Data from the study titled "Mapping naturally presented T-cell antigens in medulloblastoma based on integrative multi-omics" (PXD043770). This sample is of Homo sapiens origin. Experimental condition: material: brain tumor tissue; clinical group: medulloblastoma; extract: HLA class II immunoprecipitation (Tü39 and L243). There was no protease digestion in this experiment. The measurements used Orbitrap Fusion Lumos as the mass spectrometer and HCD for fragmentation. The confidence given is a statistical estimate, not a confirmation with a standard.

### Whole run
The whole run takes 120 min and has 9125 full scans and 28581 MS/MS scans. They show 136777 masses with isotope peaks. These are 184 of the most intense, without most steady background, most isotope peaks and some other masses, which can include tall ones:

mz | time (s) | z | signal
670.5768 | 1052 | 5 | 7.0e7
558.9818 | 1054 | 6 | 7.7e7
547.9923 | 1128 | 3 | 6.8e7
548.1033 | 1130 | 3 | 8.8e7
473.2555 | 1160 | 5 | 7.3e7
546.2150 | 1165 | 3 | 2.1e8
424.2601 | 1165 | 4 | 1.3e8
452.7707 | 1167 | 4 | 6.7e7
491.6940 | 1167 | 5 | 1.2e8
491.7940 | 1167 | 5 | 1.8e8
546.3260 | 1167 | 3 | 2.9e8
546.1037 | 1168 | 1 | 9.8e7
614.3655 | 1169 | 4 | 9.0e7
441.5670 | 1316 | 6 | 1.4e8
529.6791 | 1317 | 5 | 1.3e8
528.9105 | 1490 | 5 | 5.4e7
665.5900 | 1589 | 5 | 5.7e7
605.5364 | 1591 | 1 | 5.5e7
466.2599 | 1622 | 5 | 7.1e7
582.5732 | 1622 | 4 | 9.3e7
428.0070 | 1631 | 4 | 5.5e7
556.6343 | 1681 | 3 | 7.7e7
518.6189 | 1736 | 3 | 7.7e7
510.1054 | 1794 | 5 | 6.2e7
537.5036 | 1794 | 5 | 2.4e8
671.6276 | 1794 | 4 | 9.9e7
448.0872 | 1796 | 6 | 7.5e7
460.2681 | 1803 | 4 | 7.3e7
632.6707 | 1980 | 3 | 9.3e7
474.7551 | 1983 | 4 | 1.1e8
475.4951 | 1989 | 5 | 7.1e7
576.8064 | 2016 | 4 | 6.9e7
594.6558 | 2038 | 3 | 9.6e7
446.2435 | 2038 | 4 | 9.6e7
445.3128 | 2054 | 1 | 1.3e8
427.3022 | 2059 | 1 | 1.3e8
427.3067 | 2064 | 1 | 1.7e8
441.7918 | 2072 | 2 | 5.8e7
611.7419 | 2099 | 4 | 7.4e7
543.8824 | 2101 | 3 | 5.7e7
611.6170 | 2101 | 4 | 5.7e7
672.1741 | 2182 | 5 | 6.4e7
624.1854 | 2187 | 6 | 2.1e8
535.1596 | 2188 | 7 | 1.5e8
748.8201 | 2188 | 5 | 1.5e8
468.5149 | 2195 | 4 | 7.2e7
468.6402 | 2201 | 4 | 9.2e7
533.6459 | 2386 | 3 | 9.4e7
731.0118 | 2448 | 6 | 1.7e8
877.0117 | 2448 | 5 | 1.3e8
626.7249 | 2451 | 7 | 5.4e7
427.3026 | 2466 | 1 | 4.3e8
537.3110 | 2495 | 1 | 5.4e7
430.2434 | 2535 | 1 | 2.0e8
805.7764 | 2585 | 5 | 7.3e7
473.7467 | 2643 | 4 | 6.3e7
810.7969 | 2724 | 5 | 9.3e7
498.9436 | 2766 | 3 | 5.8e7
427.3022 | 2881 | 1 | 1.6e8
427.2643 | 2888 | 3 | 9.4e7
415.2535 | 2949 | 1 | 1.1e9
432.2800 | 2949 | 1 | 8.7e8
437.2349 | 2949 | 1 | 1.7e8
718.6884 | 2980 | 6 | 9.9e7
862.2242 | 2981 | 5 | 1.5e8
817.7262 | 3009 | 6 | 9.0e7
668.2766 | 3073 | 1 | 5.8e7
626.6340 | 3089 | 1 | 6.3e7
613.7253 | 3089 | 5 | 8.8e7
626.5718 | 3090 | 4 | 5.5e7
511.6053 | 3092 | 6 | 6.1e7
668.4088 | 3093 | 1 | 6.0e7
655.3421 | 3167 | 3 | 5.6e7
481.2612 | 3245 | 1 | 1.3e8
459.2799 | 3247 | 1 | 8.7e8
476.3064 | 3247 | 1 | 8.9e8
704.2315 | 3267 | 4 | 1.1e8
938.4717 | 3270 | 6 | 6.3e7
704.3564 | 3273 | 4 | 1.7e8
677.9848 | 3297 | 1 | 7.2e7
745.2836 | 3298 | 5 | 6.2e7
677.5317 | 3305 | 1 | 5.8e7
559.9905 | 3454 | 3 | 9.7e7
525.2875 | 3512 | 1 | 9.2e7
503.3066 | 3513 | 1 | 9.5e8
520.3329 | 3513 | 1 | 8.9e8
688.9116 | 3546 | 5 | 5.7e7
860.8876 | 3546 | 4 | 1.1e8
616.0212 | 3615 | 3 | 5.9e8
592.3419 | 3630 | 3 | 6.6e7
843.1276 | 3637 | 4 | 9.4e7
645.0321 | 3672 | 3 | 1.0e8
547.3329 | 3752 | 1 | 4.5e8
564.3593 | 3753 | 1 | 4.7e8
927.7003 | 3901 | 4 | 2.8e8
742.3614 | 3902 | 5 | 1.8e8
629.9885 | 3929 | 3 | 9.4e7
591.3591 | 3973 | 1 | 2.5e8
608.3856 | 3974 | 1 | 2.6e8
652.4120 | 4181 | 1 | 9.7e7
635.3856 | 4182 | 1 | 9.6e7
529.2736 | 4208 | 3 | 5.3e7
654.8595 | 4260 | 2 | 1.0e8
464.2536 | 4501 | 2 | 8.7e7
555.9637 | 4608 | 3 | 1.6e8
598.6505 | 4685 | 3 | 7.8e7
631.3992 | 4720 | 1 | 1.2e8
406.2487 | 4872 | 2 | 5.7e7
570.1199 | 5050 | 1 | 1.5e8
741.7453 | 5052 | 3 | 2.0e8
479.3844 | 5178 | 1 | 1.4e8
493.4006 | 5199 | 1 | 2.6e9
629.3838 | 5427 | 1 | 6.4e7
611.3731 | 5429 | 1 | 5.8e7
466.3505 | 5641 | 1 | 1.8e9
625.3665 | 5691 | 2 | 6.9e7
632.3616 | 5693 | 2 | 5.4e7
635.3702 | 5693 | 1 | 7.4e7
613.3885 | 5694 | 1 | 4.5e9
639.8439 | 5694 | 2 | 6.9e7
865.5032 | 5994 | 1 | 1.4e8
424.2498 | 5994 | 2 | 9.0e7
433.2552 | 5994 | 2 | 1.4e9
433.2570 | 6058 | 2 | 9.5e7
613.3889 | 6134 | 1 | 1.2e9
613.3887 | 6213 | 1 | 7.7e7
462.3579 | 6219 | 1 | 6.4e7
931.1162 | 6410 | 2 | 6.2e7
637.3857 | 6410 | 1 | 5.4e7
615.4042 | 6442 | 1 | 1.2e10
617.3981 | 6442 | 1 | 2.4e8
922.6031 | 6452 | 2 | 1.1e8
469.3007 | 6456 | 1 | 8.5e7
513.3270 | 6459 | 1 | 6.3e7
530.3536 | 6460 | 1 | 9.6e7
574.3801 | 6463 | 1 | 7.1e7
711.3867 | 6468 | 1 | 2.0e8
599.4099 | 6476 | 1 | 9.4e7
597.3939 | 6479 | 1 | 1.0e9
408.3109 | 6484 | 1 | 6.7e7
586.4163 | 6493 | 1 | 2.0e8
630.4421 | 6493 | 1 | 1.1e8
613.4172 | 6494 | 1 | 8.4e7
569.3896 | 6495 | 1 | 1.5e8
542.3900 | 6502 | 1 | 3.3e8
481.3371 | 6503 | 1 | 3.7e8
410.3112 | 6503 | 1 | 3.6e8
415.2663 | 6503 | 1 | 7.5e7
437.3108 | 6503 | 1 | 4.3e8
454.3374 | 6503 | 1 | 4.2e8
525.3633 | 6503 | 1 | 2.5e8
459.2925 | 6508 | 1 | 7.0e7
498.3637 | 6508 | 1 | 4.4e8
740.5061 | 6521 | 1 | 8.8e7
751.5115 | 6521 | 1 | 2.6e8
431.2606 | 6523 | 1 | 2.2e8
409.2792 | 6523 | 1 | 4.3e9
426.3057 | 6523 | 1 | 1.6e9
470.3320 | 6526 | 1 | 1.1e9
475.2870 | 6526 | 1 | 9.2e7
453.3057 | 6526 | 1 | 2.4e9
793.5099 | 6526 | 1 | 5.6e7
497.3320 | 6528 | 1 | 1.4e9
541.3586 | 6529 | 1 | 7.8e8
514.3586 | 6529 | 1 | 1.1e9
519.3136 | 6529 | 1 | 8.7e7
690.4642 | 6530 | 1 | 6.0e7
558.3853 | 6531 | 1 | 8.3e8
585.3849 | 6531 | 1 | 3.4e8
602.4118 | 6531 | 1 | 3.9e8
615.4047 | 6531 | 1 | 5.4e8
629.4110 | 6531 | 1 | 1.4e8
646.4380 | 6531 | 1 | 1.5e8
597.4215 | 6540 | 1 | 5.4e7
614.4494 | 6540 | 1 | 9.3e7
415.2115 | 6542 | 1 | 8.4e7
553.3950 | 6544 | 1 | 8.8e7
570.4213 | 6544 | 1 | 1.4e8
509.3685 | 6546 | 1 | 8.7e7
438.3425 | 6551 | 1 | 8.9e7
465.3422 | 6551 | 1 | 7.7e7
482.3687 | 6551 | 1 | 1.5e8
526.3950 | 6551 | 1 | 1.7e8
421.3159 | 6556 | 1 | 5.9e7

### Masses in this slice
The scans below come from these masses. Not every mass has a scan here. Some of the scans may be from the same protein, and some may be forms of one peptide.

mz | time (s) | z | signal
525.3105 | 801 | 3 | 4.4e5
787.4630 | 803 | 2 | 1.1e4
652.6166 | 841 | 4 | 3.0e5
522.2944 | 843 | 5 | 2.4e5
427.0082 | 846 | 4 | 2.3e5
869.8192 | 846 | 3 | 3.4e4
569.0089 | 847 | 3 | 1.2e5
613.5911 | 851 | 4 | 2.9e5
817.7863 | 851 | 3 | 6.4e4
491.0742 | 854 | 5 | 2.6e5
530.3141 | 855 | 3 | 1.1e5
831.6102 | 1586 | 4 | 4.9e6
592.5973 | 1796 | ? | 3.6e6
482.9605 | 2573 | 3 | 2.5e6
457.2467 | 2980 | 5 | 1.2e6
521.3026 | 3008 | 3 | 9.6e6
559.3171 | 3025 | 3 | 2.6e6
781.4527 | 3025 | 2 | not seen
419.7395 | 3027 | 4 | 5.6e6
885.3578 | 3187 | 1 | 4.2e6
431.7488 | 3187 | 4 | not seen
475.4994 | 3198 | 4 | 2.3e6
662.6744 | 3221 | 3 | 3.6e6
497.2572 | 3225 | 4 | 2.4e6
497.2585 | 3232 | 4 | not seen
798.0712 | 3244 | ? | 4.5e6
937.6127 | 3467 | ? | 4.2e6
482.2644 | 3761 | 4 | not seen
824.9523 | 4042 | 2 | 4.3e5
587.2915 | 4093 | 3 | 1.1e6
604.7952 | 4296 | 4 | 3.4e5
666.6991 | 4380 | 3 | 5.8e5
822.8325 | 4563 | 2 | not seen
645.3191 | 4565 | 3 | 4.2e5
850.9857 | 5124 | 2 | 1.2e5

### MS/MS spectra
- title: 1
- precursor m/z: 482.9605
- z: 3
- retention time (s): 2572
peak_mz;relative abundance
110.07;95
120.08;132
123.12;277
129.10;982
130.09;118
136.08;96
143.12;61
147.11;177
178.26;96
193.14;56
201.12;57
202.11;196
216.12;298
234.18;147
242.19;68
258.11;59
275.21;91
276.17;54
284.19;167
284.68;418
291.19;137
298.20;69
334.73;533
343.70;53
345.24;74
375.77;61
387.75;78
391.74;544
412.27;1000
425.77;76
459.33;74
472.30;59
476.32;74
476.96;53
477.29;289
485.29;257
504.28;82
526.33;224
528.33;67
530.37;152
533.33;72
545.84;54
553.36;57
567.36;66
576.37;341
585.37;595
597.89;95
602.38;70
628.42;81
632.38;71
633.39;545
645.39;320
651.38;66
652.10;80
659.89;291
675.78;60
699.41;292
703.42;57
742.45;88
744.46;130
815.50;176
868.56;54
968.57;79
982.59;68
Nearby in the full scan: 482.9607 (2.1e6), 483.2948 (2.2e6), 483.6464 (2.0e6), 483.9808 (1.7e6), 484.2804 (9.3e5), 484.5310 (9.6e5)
Assignments: 120.08 is immonium F; 129.10 is y1-H2O; 130.09 is y1-NH3; 147.11 is y1; 258.11 is DAA internal; 275.21 is y2; 343.70 is b6-NH3++; 459.33 is y4; 472.30 is y9++; 476.96 is precursor-H2O+++; 477.29 is precursor-NH3+++; 504.28 is b4; 530.37 is y5; 545.84 is y10++; 602.38 is y11++; 632.38 is b5; 645.39 is y6; 651.38 is y12-NH3++; 659.89 is y12++; 703.42 is b6; 744.46 is y7; 815.50 is y8
Rank 1: KDLFKAVDAALKK (near certain, 99%)
From: Kininogen-1 (KNG1, P01042)

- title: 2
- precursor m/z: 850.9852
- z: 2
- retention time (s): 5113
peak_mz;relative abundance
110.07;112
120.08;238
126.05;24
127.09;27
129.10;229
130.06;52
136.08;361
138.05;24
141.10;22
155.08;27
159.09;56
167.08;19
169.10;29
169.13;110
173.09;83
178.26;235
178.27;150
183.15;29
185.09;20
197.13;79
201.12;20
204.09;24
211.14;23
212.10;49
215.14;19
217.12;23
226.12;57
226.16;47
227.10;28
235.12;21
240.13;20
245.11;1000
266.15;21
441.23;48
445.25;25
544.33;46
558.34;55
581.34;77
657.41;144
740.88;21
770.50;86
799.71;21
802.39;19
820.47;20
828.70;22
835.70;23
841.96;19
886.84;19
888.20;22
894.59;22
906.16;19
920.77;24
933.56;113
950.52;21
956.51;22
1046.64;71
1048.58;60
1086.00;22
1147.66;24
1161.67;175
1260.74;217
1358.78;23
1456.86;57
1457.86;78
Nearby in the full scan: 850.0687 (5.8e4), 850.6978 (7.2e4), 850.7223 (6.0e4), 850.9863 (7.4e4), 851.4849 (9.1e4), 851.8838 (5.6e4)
Assignments: 110.07 is immonium H; 136.08 is immonium Y; 169.13 is VP-CO internal; 183.15 is a2; 197.13 is VP internal; 211.14 is b2; 227.10 is y2-H2O; 235.12 is PH internal; 245.11 is y2; 441.23 is y4; 445.25 is b4; 544.33 is PPHLV internal; 558.34 is b5; 581.34 is b10++; 657.41 is b6; 770.50 is b7; 933.56 is b8; 1046.64 is b9; 1161.67 is b10; 1260.74 is b11; 1456.86 is b13; 1457.86 is b13 isotope
Rank 1: LPPHLVIYIDVPVPE (near certain, 99%)
From: NADH dehydrogenase [ubiquinone] 1 alpha subcomplex subunit 10, mitochondrial (NDUFA10, O95299)

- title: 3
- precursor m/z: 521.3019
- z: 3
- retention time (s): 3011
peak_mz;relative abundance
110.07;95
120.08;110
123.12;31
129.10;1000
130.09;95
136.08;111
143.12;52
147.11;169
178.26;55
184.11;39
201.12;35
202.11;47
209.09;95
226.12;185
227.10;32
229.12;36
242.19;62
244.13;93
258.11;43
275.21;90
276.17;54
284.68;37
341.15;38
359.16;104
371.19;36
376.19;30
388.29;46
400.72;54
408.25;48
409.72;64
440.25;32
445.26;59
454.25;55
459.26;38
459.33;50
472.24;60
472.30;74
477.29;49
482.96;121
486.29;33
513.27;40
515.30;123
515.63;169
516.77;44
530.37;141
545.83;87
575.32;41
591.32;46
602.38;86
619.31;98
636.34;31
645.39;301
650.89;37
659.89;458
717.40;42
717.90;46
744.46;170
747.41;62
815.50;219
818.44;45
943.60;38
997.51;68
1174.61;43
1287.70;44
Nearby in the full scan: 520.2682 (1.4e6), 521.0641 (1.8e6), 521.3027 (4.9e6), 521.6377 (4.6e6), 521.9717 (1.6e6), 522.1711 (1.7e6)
Against scan 1, the neutral mass is about 115.02 Da heavier. The peaks in common include scan 1's y5, y6, y7, y8, y9++, y10++, y11++ and y12++. Moved by the same mass: scan 1's b4 to 619.31 (b5 here), b5 to 747.41 (b6 here), b6 to 818.44 (b7 here).
Assignments: 120.08 is immonium F; 129.10 is y1-H2O; 130.09 is y1-NH3; 147.11 is y1; 201.12 is DL-CO internal; 226.12 is b2-H2O; 227.10 is b2-NH3; 229.12 is DL internal; 242.19 is LK internal; 244.13 is b2; 258.11 is DAA internal; 275.21 is y2; 276.17 is FK internal; 341.15 is b3-H2O; 359.16 is b3; 371.19 is DAAL internal; 376.19 is DLF internal; 388.29 is y3; 400.72 is b7-H2O++; 408.25 is y8++; 409.72 is b7++; 459.26 is b8++; 459.33 is y4; 472.24 is b4; 472.30 is y9++; 482.96 is y13+++; 515.30 is precursor-H2O+++; 515.63 is precursor-NH3+++; 516.77 is b9++; 530.37 is y5; 545.83 is y10++; 591.32 is a5; 602.38 is y11++; 619.31 is b5; 645.39 is y6; 650.89 is y12-H2O++; 659.89 is y12++; 744.46 is y7; 747.41 is b6; 815.50 is y8; 818.44 is b7; 943.60 is y9; 1174.61 is b11; 1287.70 is b12
Rank 1: DKDLFKAVDAALKK (near certain, 99%)
From: Kininogen-1 (KNG1, P01042)

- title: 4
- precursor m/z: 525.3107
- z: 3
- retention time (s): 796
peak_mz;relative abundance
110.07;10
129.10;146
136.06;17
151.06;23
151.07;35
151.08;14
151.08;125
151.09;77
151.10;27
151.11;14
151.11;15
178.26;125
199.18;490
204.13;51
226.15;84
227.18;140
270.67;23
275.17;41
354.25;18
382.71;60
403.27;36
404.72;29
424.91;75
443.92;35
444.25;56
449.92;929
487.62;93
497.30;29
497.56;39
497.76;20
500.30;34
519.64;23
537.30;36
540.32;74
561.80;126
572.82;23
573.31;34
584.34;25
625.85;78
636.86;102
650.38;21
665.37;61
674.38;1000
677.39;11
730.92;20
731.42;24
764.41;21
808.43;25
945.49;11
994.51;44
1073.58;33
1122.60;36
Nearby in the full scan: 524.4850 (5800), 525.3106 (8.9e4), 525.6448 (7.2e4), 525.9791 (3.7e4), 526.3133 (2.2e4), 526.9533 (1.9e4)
Assignments: 110.07 is immonium H; 199.18 is a2; 204.13 is y2; 226.15 is PK internal; 227.18 is b2; 270.67 is y5++; 275.17 is y3; 354.25 is PKK internal; 382.71 is y7++; 403.27 is y4; 449.92 is y12+++; 487.62 is y13+++; 497.76 is y9++; 540.32 is y5; 561.80 is y10++; 584.34 is PKKTE internal; 625.85 is y11++; 650.38 is b11++; 665.37 is y12-H2O++; 674.38 is y12++; 730.92 is y13++; 731.42 is y13++ isotope; 764.41 is y7; 994.51 is y9; 1122.60 is y10
Rank 1: LLPKKTESHHKAKG (near certain, 99%)
From: Histone H2A type 1-B/E (H2AC4, P04908) (or a close relative)

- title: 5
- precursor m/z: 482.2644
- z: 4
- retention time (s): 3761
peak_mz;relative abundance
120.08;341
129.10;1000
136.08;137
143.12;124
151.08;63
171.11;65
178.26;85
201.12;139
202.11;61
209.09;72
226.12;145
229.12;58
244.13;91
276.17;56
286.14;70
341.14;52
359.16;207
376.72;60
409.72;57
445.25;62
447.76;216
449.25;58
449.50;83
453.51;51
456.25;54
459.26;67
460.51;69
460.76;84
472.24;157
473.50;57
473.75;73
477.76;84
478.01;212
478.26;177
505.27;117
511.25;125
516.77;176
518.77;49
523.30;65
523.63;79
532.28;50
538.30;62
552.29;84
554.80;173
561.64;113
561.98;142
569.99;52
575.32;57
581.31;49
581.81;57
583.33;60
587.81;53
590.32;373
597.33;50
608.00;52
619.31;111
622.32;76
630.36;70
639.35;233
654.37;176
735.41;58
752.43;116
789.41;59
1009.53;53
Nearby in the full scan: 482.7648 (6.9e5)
Compared with scan 3, this peptide measures about 364.14 Da heavier. Shared peaks include that scan's b2, b3, b4, b5, b7++, b8++ and b9++. Moved by the same mass, divided by the ion's charge: scan 3's y1 to 511.25 (y4 here), y2 to 639.35 (y5 here), y3 to 752.43 (y6 here), y6 to 1009.53 (y9 here), y8++ to 590.32 (y11++ here).
Assignments: 120.08 is immonium F; 136.08 is immonium Y; 143.12 is AV-CO internal; 171.11 is AV internal; 201.12 is DL-CO internal; 226.12 is b2-H2O; 229.12 is DL internal; 244.13 is b2; 276.17 is FK internal; 286.14 is AVD internal; 341.14 is b3-H2O; 359.16 is b3; 376.72 is y6++; 409.72 is b7++; 447.76 is y8++; 453.51 is y16++++; 459.26 is b8++; 472.24 is b4; 477.76 is precursor-H2O++++; 478.01 is precursor-NH3++++; 478.26 is precursor-NH3++++ isotope; 505.27 is y9++; 511.25 is y4; 516.77 is b9++; 523.30 is y14+++; 523.63 is y14+++ isotope; 552.29 is b10++; 554.80 is y10++; 561.64 is y15+++; 561.98 is y15+++ isotope; 581.31 is y11-H2O++; 581.81 is y11-NH3++; 587.81 is b11++; 590.32 is y11++; 619.31 is b5; 622.32 is y5-NH3; 639.35 is y5; 654.37 is y12++; 735.41 is y6-NH3; 752.43 is y6; 1009.53 is y9
Rank 1: DKDLFKAVDAALKKYNS (near certain, 98%)
From: Kininogen-1 (KNG1, P01042)

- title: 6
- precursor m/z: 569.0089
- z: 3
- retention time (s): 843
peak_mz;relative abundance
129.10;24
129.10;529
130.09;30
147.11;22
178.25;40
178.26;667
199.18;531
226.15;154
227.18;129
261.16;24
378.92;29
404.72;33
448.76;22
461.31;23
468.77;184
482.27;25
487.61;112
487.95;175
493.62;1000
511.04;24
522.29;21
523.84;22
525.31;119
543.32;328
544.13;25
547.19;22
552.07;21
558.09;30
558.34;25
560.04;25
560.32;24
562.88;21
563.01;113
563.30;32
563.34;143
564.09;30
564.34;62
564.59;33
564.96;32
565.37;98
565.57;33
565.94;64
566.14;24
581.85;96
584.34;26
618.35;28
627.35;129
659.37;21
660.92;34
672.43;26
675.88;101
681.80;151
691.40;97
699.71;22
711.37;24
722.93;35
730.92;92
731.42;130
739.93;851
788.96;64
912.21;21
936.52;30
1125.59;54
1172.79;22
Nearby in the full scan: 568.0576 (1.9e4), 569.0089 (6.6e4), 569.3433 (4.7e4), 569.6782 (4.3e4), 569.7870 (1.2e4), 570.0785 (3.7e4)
Assignments: 129.10 is y1-H2O; 130.09 is y1-NH3; 147.11 is y1; 199.18 is a2; 227.18 is b2; 261.16 is y2; 493.62 is y13+++; 543.32 is y5; 563.01 is precursor-H2O+++; 563.34 is precursor-H2O+++ isotope; 581.85 is b10++; 584.34 is PKKTE internal; 618.35 is y11-H2O++; 627.35 is y11++; 691.40 is y12++; 722.93 is b13++; 730.92 is y13-H2O++; 731.42 is y13-NH3++; 739.93 is y13++; 1125.59 is y10
Rank 1: LLPKKTESHKPGKNK (near certain, 99%)
From: Histone H2A type 2-B (H2AC21, Q8IUE6)

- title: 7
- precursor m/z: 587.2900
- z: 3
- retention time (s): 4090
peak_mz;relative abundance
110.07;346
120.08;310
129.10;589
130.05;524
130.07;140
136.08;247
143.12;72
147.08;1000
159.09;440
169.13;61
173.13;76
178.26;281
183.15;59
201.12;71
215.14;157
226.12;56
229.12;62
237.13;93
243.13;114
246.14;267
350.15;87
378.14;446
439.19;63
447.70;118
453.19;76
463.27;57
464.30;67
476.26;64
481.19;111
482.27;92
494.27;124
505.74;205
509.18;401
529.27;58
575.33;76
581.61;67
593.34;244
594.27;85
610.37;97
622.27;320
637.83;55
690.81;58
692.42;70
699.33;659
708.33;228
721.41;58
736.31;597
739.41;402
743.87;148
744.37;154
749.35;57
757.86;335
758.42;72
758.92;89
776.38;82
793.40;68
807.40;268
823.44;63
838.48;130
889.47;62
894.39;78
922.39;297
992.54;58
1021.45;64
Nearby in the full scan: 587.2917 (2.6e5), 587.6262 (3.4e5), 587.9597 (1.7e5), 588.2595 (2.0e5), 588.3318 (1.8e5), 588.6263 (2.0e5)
Assignments: 110.07 is immonium H; 130.05 is y1-NH3; 147.08 is y1; 159.09 is immonium W; 229.12 is y2-NH3; 237.13 is HV internal; 246.14 is y2; 350.15 is a3; 378.14 is b3; 453.19 is b7-NH3++; 464.30 is KHVV internal; 481.19 is a4; 482.27 is y4; 494.27 is VEKH internal; 509.18 is b4; 581.61 is precursor-NH3+++; 593.34 is y5-NH3; 594.27 is a5; 610.37 is y5; 622.27 is b5; 699.33 is b11-H2O++; 708.33 is b11++; 736.31 is b6; 739.41 is y6; 749.35 is b12-NH3++; 757.86 is b12++; 807.40 is b13++; 838.48 is y7; 894.39 is a7; 922.39 is b7; 1021.45 is b8
Rank 1: (pyro)-QEHMINWVEKHVVQ (near certain, 99%)
From: ATP synthase peripheral stalk subunit b, mitochondrial (ATP5PB, P24539)

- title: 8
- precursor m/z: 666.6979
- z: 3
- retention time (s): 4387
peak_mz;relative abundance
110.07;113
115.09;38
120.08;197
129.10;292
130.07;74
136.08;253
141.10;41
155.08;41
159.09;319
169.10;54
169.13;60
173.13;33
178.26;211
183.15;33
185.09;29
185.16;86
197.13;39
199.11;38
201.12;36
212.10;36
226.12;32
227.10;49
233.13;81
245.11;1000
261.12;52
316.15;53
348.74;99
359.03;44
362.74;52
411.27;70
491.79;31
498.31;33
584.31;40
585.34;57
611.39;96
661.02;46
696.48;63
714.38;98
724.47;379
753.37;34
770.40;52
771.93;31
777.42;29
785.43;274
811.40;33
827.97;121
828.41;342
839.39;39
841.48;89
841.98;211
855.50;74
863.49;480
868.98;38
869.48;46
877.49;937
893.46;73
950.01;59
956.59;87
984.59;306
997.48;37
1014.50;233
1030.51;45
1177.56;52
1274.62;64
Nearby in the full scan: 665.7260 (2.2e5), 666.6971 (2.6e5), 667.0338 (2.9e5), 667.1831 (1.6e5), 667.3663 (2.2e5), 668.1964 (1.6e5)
Assignments: 136.08 is immonium Y; 141.10 is AP-CO internal; 159.09 is immonium W; 169.10 is AP internal; 185.16 is a2; 227.10 is y2-H2O; 233.13 is PY-CO internal; 245.11 is y2; 261.12 is PY internal; 316.15 is y3; 362.74 is b6++; 411.27 is b7++; 498.31 is b4; 585.34 is y5; 611.39 is b5; 661.02 is precursor-NH3+++; 696.48 is a6; 714.38 is y6; 724.47 is b6; 785.43 is b12++; 811.40 is y7-NH3; 828.41 is y7; 841.98 is b13++; 868.98 is b14-NH3++; 869.48 is b14-NH3++ isotope; 877.49 is b14++; 893.46 is y14++; 950.01 is y15++; 956.59 is a8; 984.59 is b8; 997.48 is y8-NH3; 1014.50 is y8; 1177.56 is y9; 1274.62 is y10
Rank 1: VLERLLPYWNERIAPE (near certain, 99%)
From: Bisphosphoglycerate mutase (BPGM, P07738)

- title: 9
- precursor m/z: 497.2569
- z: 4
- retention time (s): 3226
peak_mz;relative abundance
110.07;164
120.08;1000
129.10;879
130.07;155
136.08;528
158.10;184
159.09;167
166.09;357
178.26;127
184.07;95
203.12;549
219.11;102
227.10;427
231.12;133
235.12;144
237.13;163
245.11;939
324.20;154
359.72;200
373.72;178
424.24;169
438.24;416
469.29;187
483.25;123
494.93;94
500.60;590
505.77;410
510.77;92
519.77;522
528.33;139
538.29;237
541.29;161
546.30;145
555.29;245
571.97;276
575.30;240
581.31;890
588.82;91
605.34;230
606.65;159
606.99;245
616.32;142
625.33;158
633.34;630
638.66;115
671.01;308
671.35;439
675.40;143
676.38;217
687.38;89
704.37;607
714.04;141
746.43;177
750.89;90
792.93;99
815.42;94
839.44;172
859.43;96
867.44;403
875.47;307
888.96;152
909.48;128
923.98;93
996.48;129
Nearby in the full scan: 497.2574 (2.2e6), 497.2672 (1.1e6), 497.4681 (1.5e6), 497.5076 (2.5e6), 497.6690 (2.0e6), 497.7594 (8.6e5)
Assignments: 120.08 is immonium F; 136.08 is immonium Y; 219.11 is FA internal; 227.10 is y2-H2O; 245.11 is y2; 373.72 is b7++; 438.24 is b8++; 500.60 is b13+++; 510.77 is b9-H2O++; 519.77 is b9++; 528.33 is b5; 538.29 is b14+++; 546.30 is FRLE internal; 555.29 is b10++; 581.31 is b15+++; 625.33 is y5-H2O; 675.40 is b6; 746.43 is b7; 859.43 is y7-H2O; 875.47 is b8
Rank 1: SGRKVFAEYASFRLEPE (near certain, 99%)
From: Angiopoietin-related protein 2 (ANGPTL2, Q9UKU9)

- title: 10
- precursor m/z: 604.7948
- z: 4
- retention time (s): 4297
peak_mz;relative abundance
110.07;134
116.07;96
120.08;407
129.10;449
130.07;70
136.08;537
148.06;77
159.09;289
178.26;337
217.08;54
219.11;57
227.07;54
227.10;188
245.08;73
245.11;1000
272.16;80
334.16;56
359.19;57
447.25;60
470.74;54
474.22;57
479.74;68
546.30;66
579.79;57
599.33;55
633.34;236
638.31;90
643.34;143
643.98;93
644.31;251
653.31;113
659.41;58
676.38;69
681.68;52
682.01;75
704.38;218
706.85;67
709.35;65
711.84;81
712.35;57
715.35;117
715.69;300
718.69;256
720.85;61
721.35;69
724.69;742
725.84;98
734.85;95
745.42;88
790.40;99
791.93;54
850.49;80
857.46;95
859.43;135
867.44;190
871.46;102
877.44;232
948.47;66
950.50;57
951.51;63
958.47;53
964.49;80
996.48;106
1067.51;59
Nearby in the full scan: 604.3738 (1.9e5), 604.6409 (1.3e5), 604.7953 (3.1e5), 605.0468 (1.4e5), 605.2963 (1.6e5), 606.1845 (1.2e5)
Relative to scan 9, the neutral mass is about 430.15 Da heavier. Recurring here: scan 9's y2. Shifted by that mass, divided by the ion's charge: that scan's b5 to 958.47 (b8 here), b8++ to 653.31 (b11++ here), b9++ to 734.85 (b12++ here), b13+++ to 643.98 (b16+++ here), b14+++ to 681.68 (b17+++ here).
Assignments: 120.08 is immonium F; 136.08 is immonium Y; 148.06 is y1; 159.09 is immonium W; 217.08 is a2; 219.11 is FA internal; 227.07 is b2-H2O; 227.10 is y2-H2O; 245.08 is b2; 245.11 is y2; 470.74 is b8-H2O++; 479.74 is b8++; 546.30 is FRLE internal; 579.79 is b10-H2O++; 643.34 is y5; 643.98 is b16+++; 644.31 is b11-H2O++; 653.31 is b11++; 681.68 is b17+++; 682.01 is b17+++ isotope; 720.85 is y12-H2O++; 721.35 is y12-H2O++ isotope; 724.69 is b18+++; 725.84 is b12-H2O++; 734.85 is b12++; 790.40 is y6; 859.43 is y7-H2O; 877.44 is y7; 948.47 is y8; 958.47 is b8
Rank 1: EDWSGRKVFAEYASFRLEPE (near certain, 99%)
From: Angiopoietin-related protein 2 (ANGPTL2, Q9UKU9)

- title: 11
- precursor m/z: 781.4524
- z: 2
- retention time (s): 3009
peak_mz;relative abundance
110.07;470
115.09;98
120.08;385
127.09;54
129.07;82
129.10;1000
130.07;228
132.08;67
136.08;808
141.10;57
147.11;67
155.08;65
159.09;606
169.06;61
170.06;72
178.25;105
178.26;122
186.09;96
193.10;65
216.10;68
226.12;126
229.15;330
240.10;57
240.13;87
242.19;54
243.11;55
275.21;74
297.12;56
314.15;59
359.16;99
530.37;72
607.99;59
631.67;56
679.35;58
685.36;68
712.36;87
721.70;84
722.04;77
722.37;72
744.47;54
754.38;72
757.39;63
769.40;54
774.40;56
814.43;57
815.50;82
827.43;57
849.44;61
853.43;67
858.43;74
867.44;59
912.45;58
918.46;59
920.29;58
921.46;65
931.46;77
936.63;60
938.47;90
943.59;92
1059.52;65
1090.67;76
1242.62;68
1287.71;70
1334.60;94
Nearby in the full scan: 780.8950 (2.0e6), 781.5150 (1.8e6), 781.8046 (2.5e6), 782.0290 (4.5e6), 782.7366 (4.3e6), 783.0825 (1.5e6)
The same neutral mass as scan 3, in a different charge state and at about the same time. The peaks in common include scan 3's b3, b12, y1, y2, y5, y7, y8 and y9.
Assignments: 120.08 is immonium F; 129.10 is y1-H2O; 147.11 is y1; 226.12 is b2-H2O; 275.21 is y2; 359.16 is b3; 530.37 is y5; 744.47 is y7; 815.50 is y8; 943.59 is y9; 1287.71 is b12
Rank 1: DKDLFKAVDAALKK (near certain, 99%)
From: Kininogen-1 (KNG1, P01042)

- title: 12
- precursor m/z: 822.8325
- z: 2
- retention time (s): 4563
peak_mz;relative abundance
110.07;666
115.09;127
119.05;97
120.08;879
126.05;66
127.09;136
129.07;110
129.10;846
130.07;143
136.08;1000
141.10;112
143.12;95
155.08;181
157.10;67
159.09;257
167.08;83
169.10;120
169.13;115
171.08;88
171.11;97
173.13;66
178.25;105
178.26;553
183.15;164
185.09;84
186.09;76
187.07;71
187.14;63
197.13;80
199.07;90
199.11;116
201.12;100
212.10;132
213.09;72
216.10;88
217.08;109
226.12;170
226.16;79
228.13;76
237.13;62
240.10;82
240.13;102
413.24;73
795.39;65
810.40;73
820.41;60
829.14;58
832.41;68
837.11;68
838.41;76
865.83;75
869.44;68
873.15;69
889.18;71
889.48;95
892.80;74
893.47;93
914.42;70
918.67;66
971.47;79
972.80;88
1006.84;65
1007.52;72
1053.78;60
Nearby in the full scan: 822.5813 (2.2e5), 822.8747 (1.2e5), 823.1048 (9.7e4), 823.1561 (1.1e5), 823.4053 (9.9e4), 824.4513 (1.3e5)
Assignments: -
Rank 1: no reliable match

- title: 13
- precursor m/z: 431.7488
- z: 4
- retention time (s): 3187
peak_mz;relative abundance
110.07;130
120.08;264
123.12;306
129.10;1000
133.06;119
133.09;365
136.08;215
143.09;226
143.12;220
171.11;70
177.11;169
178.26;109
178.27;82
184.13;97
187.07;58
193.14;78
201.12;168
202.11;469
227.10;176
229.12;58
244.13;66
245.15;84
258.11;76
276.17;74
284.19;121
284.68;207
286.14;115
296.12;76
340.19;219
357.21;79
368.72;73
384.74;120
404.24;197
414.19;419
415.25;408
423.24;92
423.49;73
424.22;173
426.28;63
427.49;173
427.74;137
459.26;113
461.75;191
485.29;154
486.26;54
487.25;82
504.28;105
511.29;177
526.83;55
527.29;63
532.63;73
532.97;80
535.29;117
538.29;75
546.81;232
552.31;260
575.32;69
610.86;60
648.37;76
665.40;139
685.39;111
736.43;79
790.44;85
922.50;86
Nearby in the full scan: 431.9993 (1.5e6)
Against scan 1, the neutral mass is about 277.11 Da heavier. Shared peaks include that scan's b4. Shifted by that mass, divided by the ion's charge: that scan's y1 to 424.22 (y3 here), y2 to 552.31 (y4 here), y4 to 736.43 (y6 here), y6 to 922.50 (y8 here), y9++ to 610.86 (y11++ here).
Assignments: 120.08 is immonium F; 133.06 is y1; 136.08 is immonium Y; 227.10 is b2-NH3; 244.13 is b2; 258.11 is DAA internal; 286.14 is AVD internal; 296.12 is y2; 340.19 is b3-NH3; 357.21 is b3; 368.72 is y6++; 404.24 is y7++; 424.22 is y3; 427.49 is precursor-NH3++++; 427.74 is precursor-NH3++++ isotope; 459.26 is b8++; 461.75 is y8++; 486.26 is b9-NH3++; 487.25 is b4-NH3; 504.28 is b4; 511.29 is y9++; 532.63 is y14+++; 532.97 is y14+++ isotope; 535.29 is y4-NH3; 538.29 is y10-NH3++; 546.81 is y10++; 552.31 is y4; 610.86 is y11++; 648.37 is y5-NH3; 665.40 is y5; 736.43 is y6; 790.44 is y7-NH3; 922.50 is y8
Rank 1: KDLFKAVDAALKKYN (near certain, 99%)
From: Kininogen-1 (KNG1, P01042)

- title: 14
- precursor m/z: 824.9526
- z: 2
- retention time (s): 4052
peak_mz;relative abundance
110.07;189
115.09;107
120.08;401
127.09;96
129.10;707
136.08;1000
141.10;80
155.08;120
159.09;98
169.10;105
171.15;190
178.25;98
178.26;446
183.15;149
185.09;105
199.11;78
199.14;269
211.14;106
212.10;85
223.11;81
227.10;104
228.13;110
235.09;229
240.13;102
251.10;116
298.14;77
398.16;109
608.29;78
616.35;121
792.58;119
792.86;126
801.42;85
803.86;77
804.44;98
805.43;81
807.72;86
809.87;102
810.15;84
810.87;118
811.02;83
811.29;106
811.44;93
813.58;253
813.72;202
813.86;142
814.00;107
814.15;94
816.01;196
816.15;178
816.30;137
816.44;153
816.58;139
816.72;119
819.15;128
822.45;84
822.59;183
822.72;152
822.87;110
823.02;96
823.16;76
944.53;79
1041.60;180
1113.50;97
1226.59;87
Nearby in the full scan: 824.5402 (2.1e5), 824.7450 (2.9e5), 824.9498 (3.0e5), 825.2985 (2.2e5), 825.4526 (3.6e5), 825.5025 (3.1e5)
Assignments: 136.08 is immonium Y; 171.15 is a2; 199.14 is b2; 235.09 is y2; 398.16 is y3; 608.29 is y5; 616.35 is PYKNL internal; 816.44 is precursor-NH3++; 1041.60 is b9
Rank 1: VVINPYKNLPIYSE (very likely, 90%)
From: Myosin-10 (MYH10, P35580) (or a close relative)

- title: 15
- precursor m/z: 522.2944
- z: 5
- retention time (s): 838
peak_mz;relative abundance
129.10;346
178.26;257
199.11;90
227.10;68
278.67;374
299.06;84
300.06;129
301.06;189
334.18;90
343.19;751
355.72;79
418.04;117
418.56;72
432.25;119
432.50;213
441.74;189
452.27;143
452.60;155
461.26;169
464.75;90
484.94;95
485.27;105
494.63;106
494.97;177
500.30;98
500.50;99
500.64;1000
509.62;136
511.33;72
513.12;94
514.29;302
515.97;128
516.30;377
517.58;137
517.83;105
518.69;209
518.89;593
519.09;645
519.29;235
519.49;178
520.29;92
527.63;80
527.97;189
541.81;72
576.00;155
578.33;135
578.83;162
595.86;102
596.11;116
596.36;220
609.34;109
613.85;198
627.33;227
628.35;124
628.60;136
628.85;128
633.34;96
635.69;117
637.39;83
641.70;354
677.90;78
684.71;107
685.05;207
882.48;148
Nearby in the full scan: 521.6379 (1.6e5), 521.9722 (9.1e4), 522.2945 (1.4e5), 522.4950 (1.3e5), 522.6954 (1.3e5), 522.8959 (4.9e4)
Assignments: 199.11 is EP-CO internal; 227.10 is EP internal; 278.67 is y4++; 334.18 is y5-H2O++; 343.19 is y5++; 355.72 is b6++; 418.56 is b12+++; 441.74 is b8++; 452.27 is y11+++; 452.60 is y11+++ isotope; 461.26 is b13+++; 464.75 is y7++; 484.94 is b14+++; 485.27 is b14+++ isotope; 509.62 is y13+++; 514.29 is y8++; 518.69 is precursor-H2O^5; 518.89 is precursor-NH3^5; 519.09 is precursor-NH3^5 isotope; 519.29 is precursor-NH3^5 2nd isotope; 519.49 is precursor-NH3^5 3rd isotope; 527.63 is b15+++; 576.00 is y15+++; 578.33 is y9++; 578.83 is y9++ isotope; 613.85 is y10++; 627.33 is b12++; 633.34 is y17+++; 641.70 is b18+++; 677.90 is y11++; 684.71 is b19+++; 685.05 is b19+++ isotope; 882.48 is b8
Rank 1: PKRKAEGDAKGDKAKVKDEPQRR (very likely, 90%)
From: Non-histone chromosomal protein HMG-17 (HMGN2, P05204)

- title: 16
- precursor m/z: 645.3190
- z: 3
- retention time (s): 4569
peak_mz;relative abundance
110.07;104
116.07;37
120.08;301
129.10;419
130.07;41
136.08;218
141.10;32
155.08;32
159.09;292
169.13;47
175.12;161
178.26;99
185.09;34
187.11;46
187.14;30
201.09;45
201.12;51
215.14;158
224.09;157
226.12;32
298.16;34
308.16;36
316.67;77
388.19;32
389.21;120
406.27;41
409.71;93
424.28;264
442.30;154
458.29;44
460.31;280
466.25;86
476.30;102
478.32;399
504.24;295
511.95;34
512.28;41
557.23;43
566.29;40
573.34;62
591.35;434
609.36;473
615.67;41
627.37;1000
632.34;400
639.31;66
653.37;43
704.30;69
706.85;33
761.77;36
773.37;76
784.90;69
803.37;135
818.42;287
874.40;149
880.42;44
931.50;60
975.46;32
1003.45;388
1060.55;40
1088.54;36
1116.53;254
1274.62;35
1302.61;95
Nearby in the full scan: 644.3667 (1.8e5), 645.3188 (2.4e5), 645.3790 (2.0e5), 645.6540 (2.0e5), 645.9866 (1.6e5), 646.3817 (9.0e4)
Assignments: 120.08 is immonium F; 159.09 is immonium W; 175.12 is y1; 201.09 is AE internal; 308.16 is y5-NH3++; 316.67 is y5++; 389.21 is y3; 409.71 is y6++; 466.25 is y7++; 504.24 is y4; 557.23 is b5; 566.29 is y9++; 632.34 is y5; 639.31 is precursor-H2O+++; 704.30 is b6; 706.85 is b12-H2O++; 773.37 is b13++; 803.37 is b7; 818.42 is y6; 874.40 is b8; 880.42 is b15++; 931.50 is y7; 975.46 is a9; 1003.45 is b9; 1060.55 is y8; 1088.54 is a10; 1116.53 is b10; 1274.62 is a11; 1302.61 is b11
Rank 1: (pyro)-QSSDRFVAELWKDVDR (near certain, 99%)
From: Myosin-10 (MYH10, P35580)

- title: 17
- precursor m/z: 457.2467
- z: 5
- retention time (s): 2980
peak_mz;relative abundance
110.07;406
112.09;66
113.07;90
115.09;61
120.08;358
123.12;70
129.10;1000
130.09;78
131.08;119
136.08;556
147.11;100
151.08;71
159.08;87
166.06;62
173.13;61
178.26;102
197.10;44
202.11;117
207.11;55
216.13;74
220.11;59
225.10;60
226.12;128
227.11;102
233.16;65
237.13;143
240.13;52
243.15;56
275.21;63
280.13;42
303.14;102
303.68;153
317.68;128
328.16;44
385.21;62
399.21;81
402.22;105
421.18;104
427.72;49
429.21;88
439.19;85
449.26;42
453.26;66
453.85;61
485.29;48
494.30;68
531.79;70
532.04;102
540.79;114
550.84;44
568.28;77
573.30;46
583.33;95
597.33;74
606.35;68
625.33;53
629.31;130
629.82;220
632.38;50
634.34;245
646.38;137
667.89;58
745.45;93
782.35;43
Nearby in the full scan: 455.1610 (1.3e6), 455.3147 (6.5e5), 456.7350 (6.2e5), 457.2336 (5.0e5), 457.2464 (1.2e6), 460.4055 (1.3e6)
Assignments: 129.10 is y1-H2O; 130.09 is y1-NH3; 131.08 is a2; 136.08 is immonium Y; 147.11 is y1; 159.08 is b2; 275.21 is y2; 402.22 is AMKA internal; 453.85 is precursor-NH3^5; 485.29 is y8-H2O++; 494.30 is y8++; 550.84 is y9++; 646.38 is y5; 667.89 is y11++; 745.45 is y6
Rank 1: GTSKEDAMKAYINKVEELKK (very likely, 90%)
From: Acyl-CoA-binding protein (DBI, P07108)

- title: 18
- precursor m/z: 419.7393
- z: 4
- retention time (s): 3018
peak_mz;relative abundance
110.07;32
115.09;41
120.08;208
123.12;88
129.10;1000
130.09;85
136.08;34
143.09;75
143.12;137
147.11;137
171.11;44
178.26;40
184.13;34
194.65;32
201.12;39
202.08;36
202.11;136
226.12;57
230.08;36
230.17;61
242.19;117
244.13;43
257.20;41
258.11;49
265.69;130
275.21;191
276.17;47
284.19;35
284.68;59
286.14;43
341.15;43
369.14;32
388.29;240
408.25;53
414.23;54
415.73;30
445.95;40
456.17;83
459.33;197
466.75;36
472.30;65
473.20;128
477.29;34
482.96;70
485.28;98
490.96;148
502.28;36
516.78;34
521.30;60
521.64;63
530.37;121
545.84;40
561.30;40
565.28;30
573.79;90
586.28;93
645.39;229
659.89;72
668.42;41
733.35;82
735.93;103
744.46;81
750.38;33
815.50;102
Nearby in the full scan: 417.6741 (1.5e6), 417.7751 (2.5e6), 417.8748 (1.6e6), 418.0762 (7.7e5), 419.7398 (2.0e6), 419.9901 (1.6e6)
Against scan 11, this peptide measures about 114.04 Da heavier. Recurring here: that scan's y1, y2, y5, y7 and y8. Moved by the same mass: that scan's b3 to 473.20 (b4 here).
Assignments: 120.08 is immonium F; 129.10 is y1-H2O; 130.09 is y1-NH3; 143.12 is AV-CO internal; 147.11 is y1; 171.11 is AV internal; 194.65 is y3++; 202.08 is a2; 230.08 is b2; 230.17 is y4++; 242.19 is LK internal; 244.13 is DK internal; 257.20 is y2-H2O; 258.11 is DAA internal; 265.69 is y5++; 275.21 is y2; 276.17 is FK internal; 286.14 is AVD internal; 341.15 is b3-NH3; 388.29 is y3; 408.25 is y8++; 414.23 is KAVD internal; 456.17 is b4-NH3; 459.33 is y4; 466.75 is b8++; 472.30 is y9++; 473.20 is b4; 482.96 is y13+++; 521.30 is y14+++; 521.64 is y14+++ isotope; 530.37 is y5; 545.84 is y10++; 565.28 is b10-NH3++; 573.79 is b10++; 586.28 is b5; 645.39 is y6; 659.89 is y12++; 733.35 is b6; 744.46 is y7; 815.50 is y8
Rank 1: NDKDLFKAVDAALKK (near certain, 99%)
From: Kininogen-1 (KNG1, P01042)

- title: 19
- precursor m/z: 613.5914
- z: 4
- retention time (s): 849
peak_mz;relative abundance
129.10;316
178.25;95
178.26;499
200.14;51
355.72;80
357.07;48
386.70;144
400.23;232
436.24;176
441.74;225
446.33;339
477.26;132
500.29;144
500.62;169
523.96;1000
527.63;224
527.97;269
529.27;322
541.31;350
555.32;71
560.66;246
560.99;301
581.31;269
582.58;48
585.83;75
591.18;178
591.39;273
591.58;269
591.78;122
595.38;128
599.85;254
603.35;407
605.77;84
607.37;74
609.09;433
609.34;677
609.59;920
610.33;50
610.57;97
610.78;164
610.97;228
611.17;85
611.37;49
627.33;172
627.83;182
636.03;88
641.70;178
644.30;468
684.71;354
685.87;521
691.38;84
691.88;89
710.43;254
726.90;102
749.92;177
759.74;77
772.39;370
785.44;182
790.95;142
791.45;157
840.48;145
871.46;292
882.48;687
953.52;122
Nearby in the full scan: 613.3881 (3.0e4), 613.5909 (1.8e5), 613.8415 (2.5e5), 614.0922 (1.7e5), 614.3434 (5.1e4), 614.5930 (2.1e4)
Compared with scan 15, this peptide measures about 156.10 Da lighter. Recurring here: scan 15's b6++, b8, b8++, b12++, b15+++, b18+++ and b19+++. Moved by the same mass, divided by the ion's charge: scan 15's y7++ to 386.70 (y6++ here), y8++ to 436.24 (y7++ here), y9++ to 500.29 (y8++ here), y11++ to 599.85 (y10++ here), y15+++ to 523.96 (y14+++ here).
Assignments: 200.14 is KA internal; 355.72 is b6++; 386.70 is y6++; 400.23 is y3; 436.24 is y7++; 441.74 is b8++; 477.26 is b9++; 500.29 is y8++; 523.96 is y14+++; 527.63 is b15+++; 527.97 is b15+++ isotope; 529.27 is y4; 541.31 is b10++; 560.66 is b16+++; 560.99 is b16+++ isotope; 581.31 is y16+++; 599.85 is y10++; 603.35 is b17+++; 609.09 is precursor-H2O++++; 609.34 is precursor-NH3++++; 609.59 is precursor-NH3++++ isotope; 627.33 is b12++; 627.83 is b12++ isotope; 641.70 is b18+++; 644.30 is y5; 684.71 is b19+++; 685.87 is y12++; 691.38 is b13++; 691.88 is b13++ isotope; 710.43 is b6; 726.90 is b14++; 749.92 is y13++; 759.74 is b21+++; 772.39 is y6; 785.44 is y14++; 790.95 is b15++; 791.45 is b15++ isotope; 840.48 is b16++; 871.46 is y7; 882.48 is b8; 953.52 is b9
Rank 1: PKRKAEGDAKGDKAKVKDEPQR (near certain, 99%)
From: Non-histone chromosomal protein HMG-17 (HMGN2, P05204)

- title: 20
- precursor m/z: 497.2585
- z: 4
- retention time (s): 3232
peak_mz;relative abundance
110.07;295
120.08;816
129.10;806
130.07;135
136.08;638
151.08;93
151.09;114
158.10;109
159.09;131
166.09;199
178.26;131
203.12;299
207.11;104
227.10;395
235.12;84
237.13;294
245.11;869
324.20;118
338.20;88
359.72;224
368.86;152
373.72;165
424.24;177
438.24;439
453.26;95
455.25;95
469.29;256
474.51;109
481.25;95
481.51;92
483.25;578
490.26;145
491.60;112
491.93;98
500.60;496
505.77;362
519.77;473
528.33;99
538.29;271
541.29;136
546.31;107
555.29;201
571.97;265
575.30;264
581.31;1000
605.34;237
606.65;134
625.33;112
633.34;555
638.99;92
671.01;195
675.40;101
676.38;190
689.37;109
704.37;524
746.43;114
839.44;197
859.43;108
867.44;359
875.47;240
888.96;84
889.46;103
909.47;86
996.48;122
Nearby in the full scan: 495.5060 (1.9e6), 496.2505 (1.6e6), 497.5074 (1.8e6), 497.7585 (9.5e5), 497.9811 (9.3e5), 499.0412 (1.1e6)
Same precursor as scan 9 and at about the same time. The peaks in common include that scan's b8, b8++, b9++, b10++, b13+++, b14+++, b15+++ and y2.
Assignments: 120.08 is immonium F; 136.08 is immonium Y; 151.09 is b3++; 227.10 is y2-H2O; 245.11 is y2; 338.20 is b6++; 373.72 is b7++; 438.24 is b8++; 500.60 is b13+++; 519.77 is b9++; 528.33 is b5; 538.29 is b14+++; 546.31 is FRLE internal; 555.29 is b10++; 581.31 is b15+++; 625.33 is y5-H2O; 675.40 is b6; 746.43 is b7; 859.43 is y7-H2O; 875.47 is b8
Rank 1: SGRKVFAEYASFRLEPE (near certain, 99%)
From: Angiopoietin-related protein 2 (ANGPTL2, Q9UKU9)

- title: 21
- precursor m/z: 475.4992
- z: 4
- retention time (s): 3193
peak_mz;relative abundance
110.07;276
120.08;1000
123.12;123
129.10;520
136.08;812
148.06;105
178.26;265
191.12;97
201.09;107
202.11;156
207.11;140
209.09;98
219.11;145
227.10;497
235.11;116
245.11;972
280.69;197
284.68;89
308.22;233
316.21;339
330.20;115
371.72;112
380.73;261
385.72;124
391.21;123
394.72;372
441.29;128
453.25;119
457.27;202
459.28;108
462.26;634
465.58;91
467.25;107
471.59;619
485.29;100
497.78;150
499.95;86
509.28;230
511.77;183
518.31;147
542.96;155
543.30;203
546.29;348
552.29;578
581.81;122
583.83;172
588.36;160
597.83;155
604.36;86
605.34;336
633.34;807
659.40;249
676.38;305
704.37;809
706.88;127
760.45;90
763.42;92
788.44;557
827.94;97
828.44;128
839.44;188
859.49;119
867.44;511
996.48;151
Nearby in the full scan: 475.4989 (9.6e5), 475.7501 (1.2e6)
Relative to scan 9, the neutral mass is about 87.03 Da lighter. Recurring here: scan 9's y2. Shifted by that mass, divided by the ion's charge: that scan's b5 to 441.29 (b4 here), b6 to 588.36 (b5 here), b7 to 659.40 (b6 here), b7++ to 330.20 (b6++ here), b8 to 788.44 (b7 here).
Assignments: 120.08 is immonium F; 136.08 is immonium Y; 148.06 is y1; 191.12 is FA-CO internal; 201.09 is AE internal; 207.11 is YA-CO internal; 219.11 is FA internal; 227.10 is y2-H2O; 235.11 is YA internal; 245.11 is y2; 330.20 is b6++; 385.72 is b7-H2O++; 391.21 is SFR internal; 394.72 is b7++; 441.29 is b4; 467.25 is b8-H2O++; 471.59 is b12+++; 509.28 is b13+++; 511.77 is b9++; 552.29 is b14+++; 588.36 is b5; 659.40 is b6; 706.88 is b12++; 760.45 is a7; 763.42 is b13++; 788.44 is b7; 827.94 is b14++; 828.44 is b14++ isotope
Rank 1: GRKVFAEYASFRLEPE (near certain, 99%)
From: Angiopoietin-related protein 2 (ANGPTL2, Q9UKU9)

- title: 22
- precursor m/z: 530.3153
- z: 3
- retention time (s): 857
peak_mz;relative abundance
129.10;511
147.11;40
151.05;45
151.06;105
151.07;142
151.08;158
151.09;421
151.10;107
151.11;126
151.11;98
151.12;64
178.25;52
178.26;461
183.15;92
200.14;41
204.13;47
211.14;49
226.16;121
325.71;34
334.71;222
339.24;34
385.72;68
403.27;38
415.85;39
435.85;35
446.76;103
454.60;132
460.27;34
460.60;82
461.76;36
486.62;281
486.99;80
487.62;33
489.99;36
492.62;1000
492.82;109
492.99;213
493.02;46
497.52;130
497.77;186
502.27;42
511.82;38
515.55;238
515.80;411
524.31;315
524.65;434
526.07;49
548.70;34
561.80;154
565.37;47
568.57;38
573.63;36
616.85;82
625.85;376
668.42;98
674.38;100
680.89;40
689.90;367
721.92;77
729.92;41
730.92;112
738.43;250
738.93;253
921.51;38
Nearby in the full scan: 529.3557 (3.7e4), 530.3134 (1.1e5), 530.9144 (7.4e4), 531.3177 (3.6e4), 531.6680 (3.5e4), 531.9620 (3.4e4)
Assignments: 129.10 is y1-H2O; 147.11 is y1; 183.15 is a2; 204.13 is y2; 211.14 is b2; 334.71 is y6++; 339.24 is b3; 403.27 is y4; 446.76 is y8++; 460.27 is y12+++; 492.62 is y13+++; 502.27 is y9-H2O++; 524.31 is precursor-H2O+++; 524.65 is precursor-H2O+++ isotope; 561.80 is y10++; 616.85 is y11-H2O++; 625.85 is y11++; 668.42 is y6; 680.89 is y12-H2O++; 689.90 is y12++; 721.92 is b13++; 738.43 is y13++; 738.93 is y13++ isotope; 921.51 is b8
Rank 1: LPKKTESHHKAKGK (near certain, 99%)
From: Histone H2A type 1-B/E (H2AC4, P04908) (or a close relative)

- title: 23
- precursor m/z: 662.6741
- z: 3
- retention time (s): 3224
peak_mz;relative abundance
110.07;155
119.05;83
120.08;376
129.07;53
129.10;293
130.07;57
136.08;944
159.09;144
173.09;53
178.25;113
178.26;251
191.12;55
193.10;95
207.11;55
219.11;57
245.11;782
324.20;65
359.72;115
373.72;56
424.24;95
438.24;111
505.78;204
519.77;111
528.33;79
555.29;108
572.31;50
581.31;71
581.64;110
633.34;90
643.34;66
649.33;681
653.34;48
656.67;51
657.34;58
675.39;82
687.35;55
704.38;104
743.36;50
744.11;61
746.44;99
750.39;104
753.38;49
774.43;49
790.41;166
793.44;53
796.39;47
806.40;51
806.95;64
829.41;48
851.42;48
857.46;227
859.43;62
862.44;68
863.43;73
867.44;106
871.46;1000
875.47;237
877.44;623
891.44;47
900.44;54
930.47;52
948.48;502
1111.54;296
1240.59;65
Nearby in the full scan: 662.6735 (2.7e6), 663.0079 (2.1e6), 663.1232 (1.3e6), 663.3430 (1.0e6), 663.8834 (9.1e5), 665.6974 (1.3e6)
The same neutral mass as scan 9, at another charge and at about the same time. Recurring here: that scan's b6, b7, b7++, b8, b8++, b9++, b10++ and y2.
Assignments: 120.08 is immonium F; 136.08 is immonium Y; 191.12 is FA-CO internal; 219.11 is FA internal; 245.11 is y2; 373.72 is b7++; 438.24 is b8++; 519.77 is b9++; 528.33 is b5; 555.29 is b10++; 643.34 is y5; 656.67 is precursor-H2O+++; 675.39 is b6; 746.44 is b7; 750.39 is b13++; 790.41 is y6; 857.46 is b8-H2O; 859.43 is y7-H2O; 871.46 is b15++; 875.47 is b8; 877.44 is y7; 930.47 is y8-H2O; 948.48 is y8; 1111.54 is y9; 1240.59 is y10
Rank 1: SGRKVFAEYASFRLEPE (near certain, 99%)
From: Angiopoietin-related protein 2 (ANGPTL2, Q9UKU9)

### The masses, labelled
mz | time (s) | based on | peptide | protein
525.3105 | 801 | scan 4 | LLPKKTESHHKAKG | H2AC4 (or a close relative)
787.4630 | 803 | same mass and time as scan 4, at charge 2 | LLPKKTESHHKAKG | H2AC4 (or a close relative)
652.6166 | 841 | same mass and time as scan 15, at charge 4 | PKRKAEGDAKGDKAKVKDEPQRR | HMGN2
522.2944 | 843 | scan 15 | PKRKAEGDAKGDKAKVKDEPQRR | HMGN2
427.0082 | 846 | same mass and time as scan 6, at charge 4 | LLPKKTESHKPGKNK | H2AC21
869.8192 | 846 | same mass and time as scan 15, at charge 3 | PKRKAEGDAKGDKAKVKDEPQRR | HMGN2
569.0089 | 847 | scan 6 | LLPKKTESHKPGKNK | H2AC21
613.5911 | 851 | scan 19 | PKRKAEGDAKGDKAKVKDEPQR | HMGN2
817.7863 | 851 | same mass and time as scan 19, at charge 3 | PKRKAEGDAKGDKAKVKDEPQR | HMGN2
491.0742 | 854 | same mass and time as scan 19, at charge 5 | PKRKAEGDAKGDKAKVKDEPQR | HMGN2
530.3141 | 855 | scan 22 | LPKKTESHHKAKGK | H2AC4 (or a close relative)
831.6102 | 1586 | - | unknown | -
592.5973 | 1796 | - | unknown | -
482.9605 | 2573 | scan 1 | KDLFKAVDAALKK | KNG1
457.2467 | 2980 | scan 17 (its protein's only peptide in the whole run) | GTSKEDAMKAYINKVEELKK | DBI (rests on one peptide)
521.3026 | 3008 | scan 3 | DKDLFKAVDAALKK | KNG1
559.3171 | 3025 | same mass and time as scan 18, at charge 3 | NDKDLFKAVDAALKK | KNG1
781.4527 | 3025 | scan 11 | DKDLFKAVDAALKK | KNG1
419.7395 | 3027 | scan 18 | NDKDLFKAVDAALKK | KNG1
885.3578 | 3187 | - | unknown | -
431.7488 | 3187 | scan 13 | KDLFKAVDAALKKYN | KNG1
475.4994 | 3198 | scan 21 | GRKVFAEYASFRLEPE | ANGPTL2
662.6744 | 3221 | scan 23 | SGRKVFAEYASFRLEPE | ANGPTL2
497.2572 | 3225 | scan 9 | SGRKVFAEYASFRLEPE | ANGPTL2
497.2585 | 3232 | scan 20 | SGRKVFAEYASFRLEPE | ANGPTL2
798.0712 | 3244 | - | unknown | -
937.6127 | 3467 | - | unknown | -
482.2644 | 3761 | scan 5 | DKDLFKAVDAALKKYNS | KNG1
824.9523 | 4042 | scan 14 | VVINPYKNLPIYSE | MYH10 (or a close relative)
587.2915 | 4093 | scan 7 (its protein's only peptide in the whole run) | (pyro)-QEHMINWVEKHVVQ | ATP5PB (rests on one peptide)
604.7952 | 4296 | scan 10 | EDWSGRKVFAEYASFRLEPE | ANGPTL2
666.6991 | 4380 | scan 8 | VLERLLPYWNERIAPE | BPGM
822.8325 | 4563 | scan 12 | unknown | -
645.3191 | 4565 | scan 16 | (pyro)-QSSDRFVAELWKDVDR | MYH10
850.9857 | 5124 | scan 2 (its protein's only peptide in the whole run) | LPPHLVIYIDVPVPE | NDUFA10 (rests on one peptide)

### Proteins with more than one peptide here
- Scans 1, 3, 5, 11, 13 and 18: 5 peptides of Kininogen-1 (KNG1, P01042). These scans cover residues 29-46 of its 644 residues.
- Scans 4 and 22: 2 peptides of Histone H2A type 1-B/E (H2AC4, P04908). These scans cover residues 116-130 of its 130 residues. Each could also come from a close relative.
- Scans 9, 10, 20, 21 and 23: 3 peptides of Angiopoietin-related protein 2 (ANGPTL2, Q9UKU9). These scans cover residues 370-389 of its 493 residues.
- Scans 14 and 16: 2 peptides of Myosin-10 (MYH10, P35580). These scans cover residues 123-136 and 609-624 of its 1976 residues. 1 of the peptides could also come from a close relative.
- Scans 15 and 19: 2 peptides of Non-histone chromosomal protein HMG-17 (HMGN2, P05204). These scans cover residues 2-24 of its 90 residues.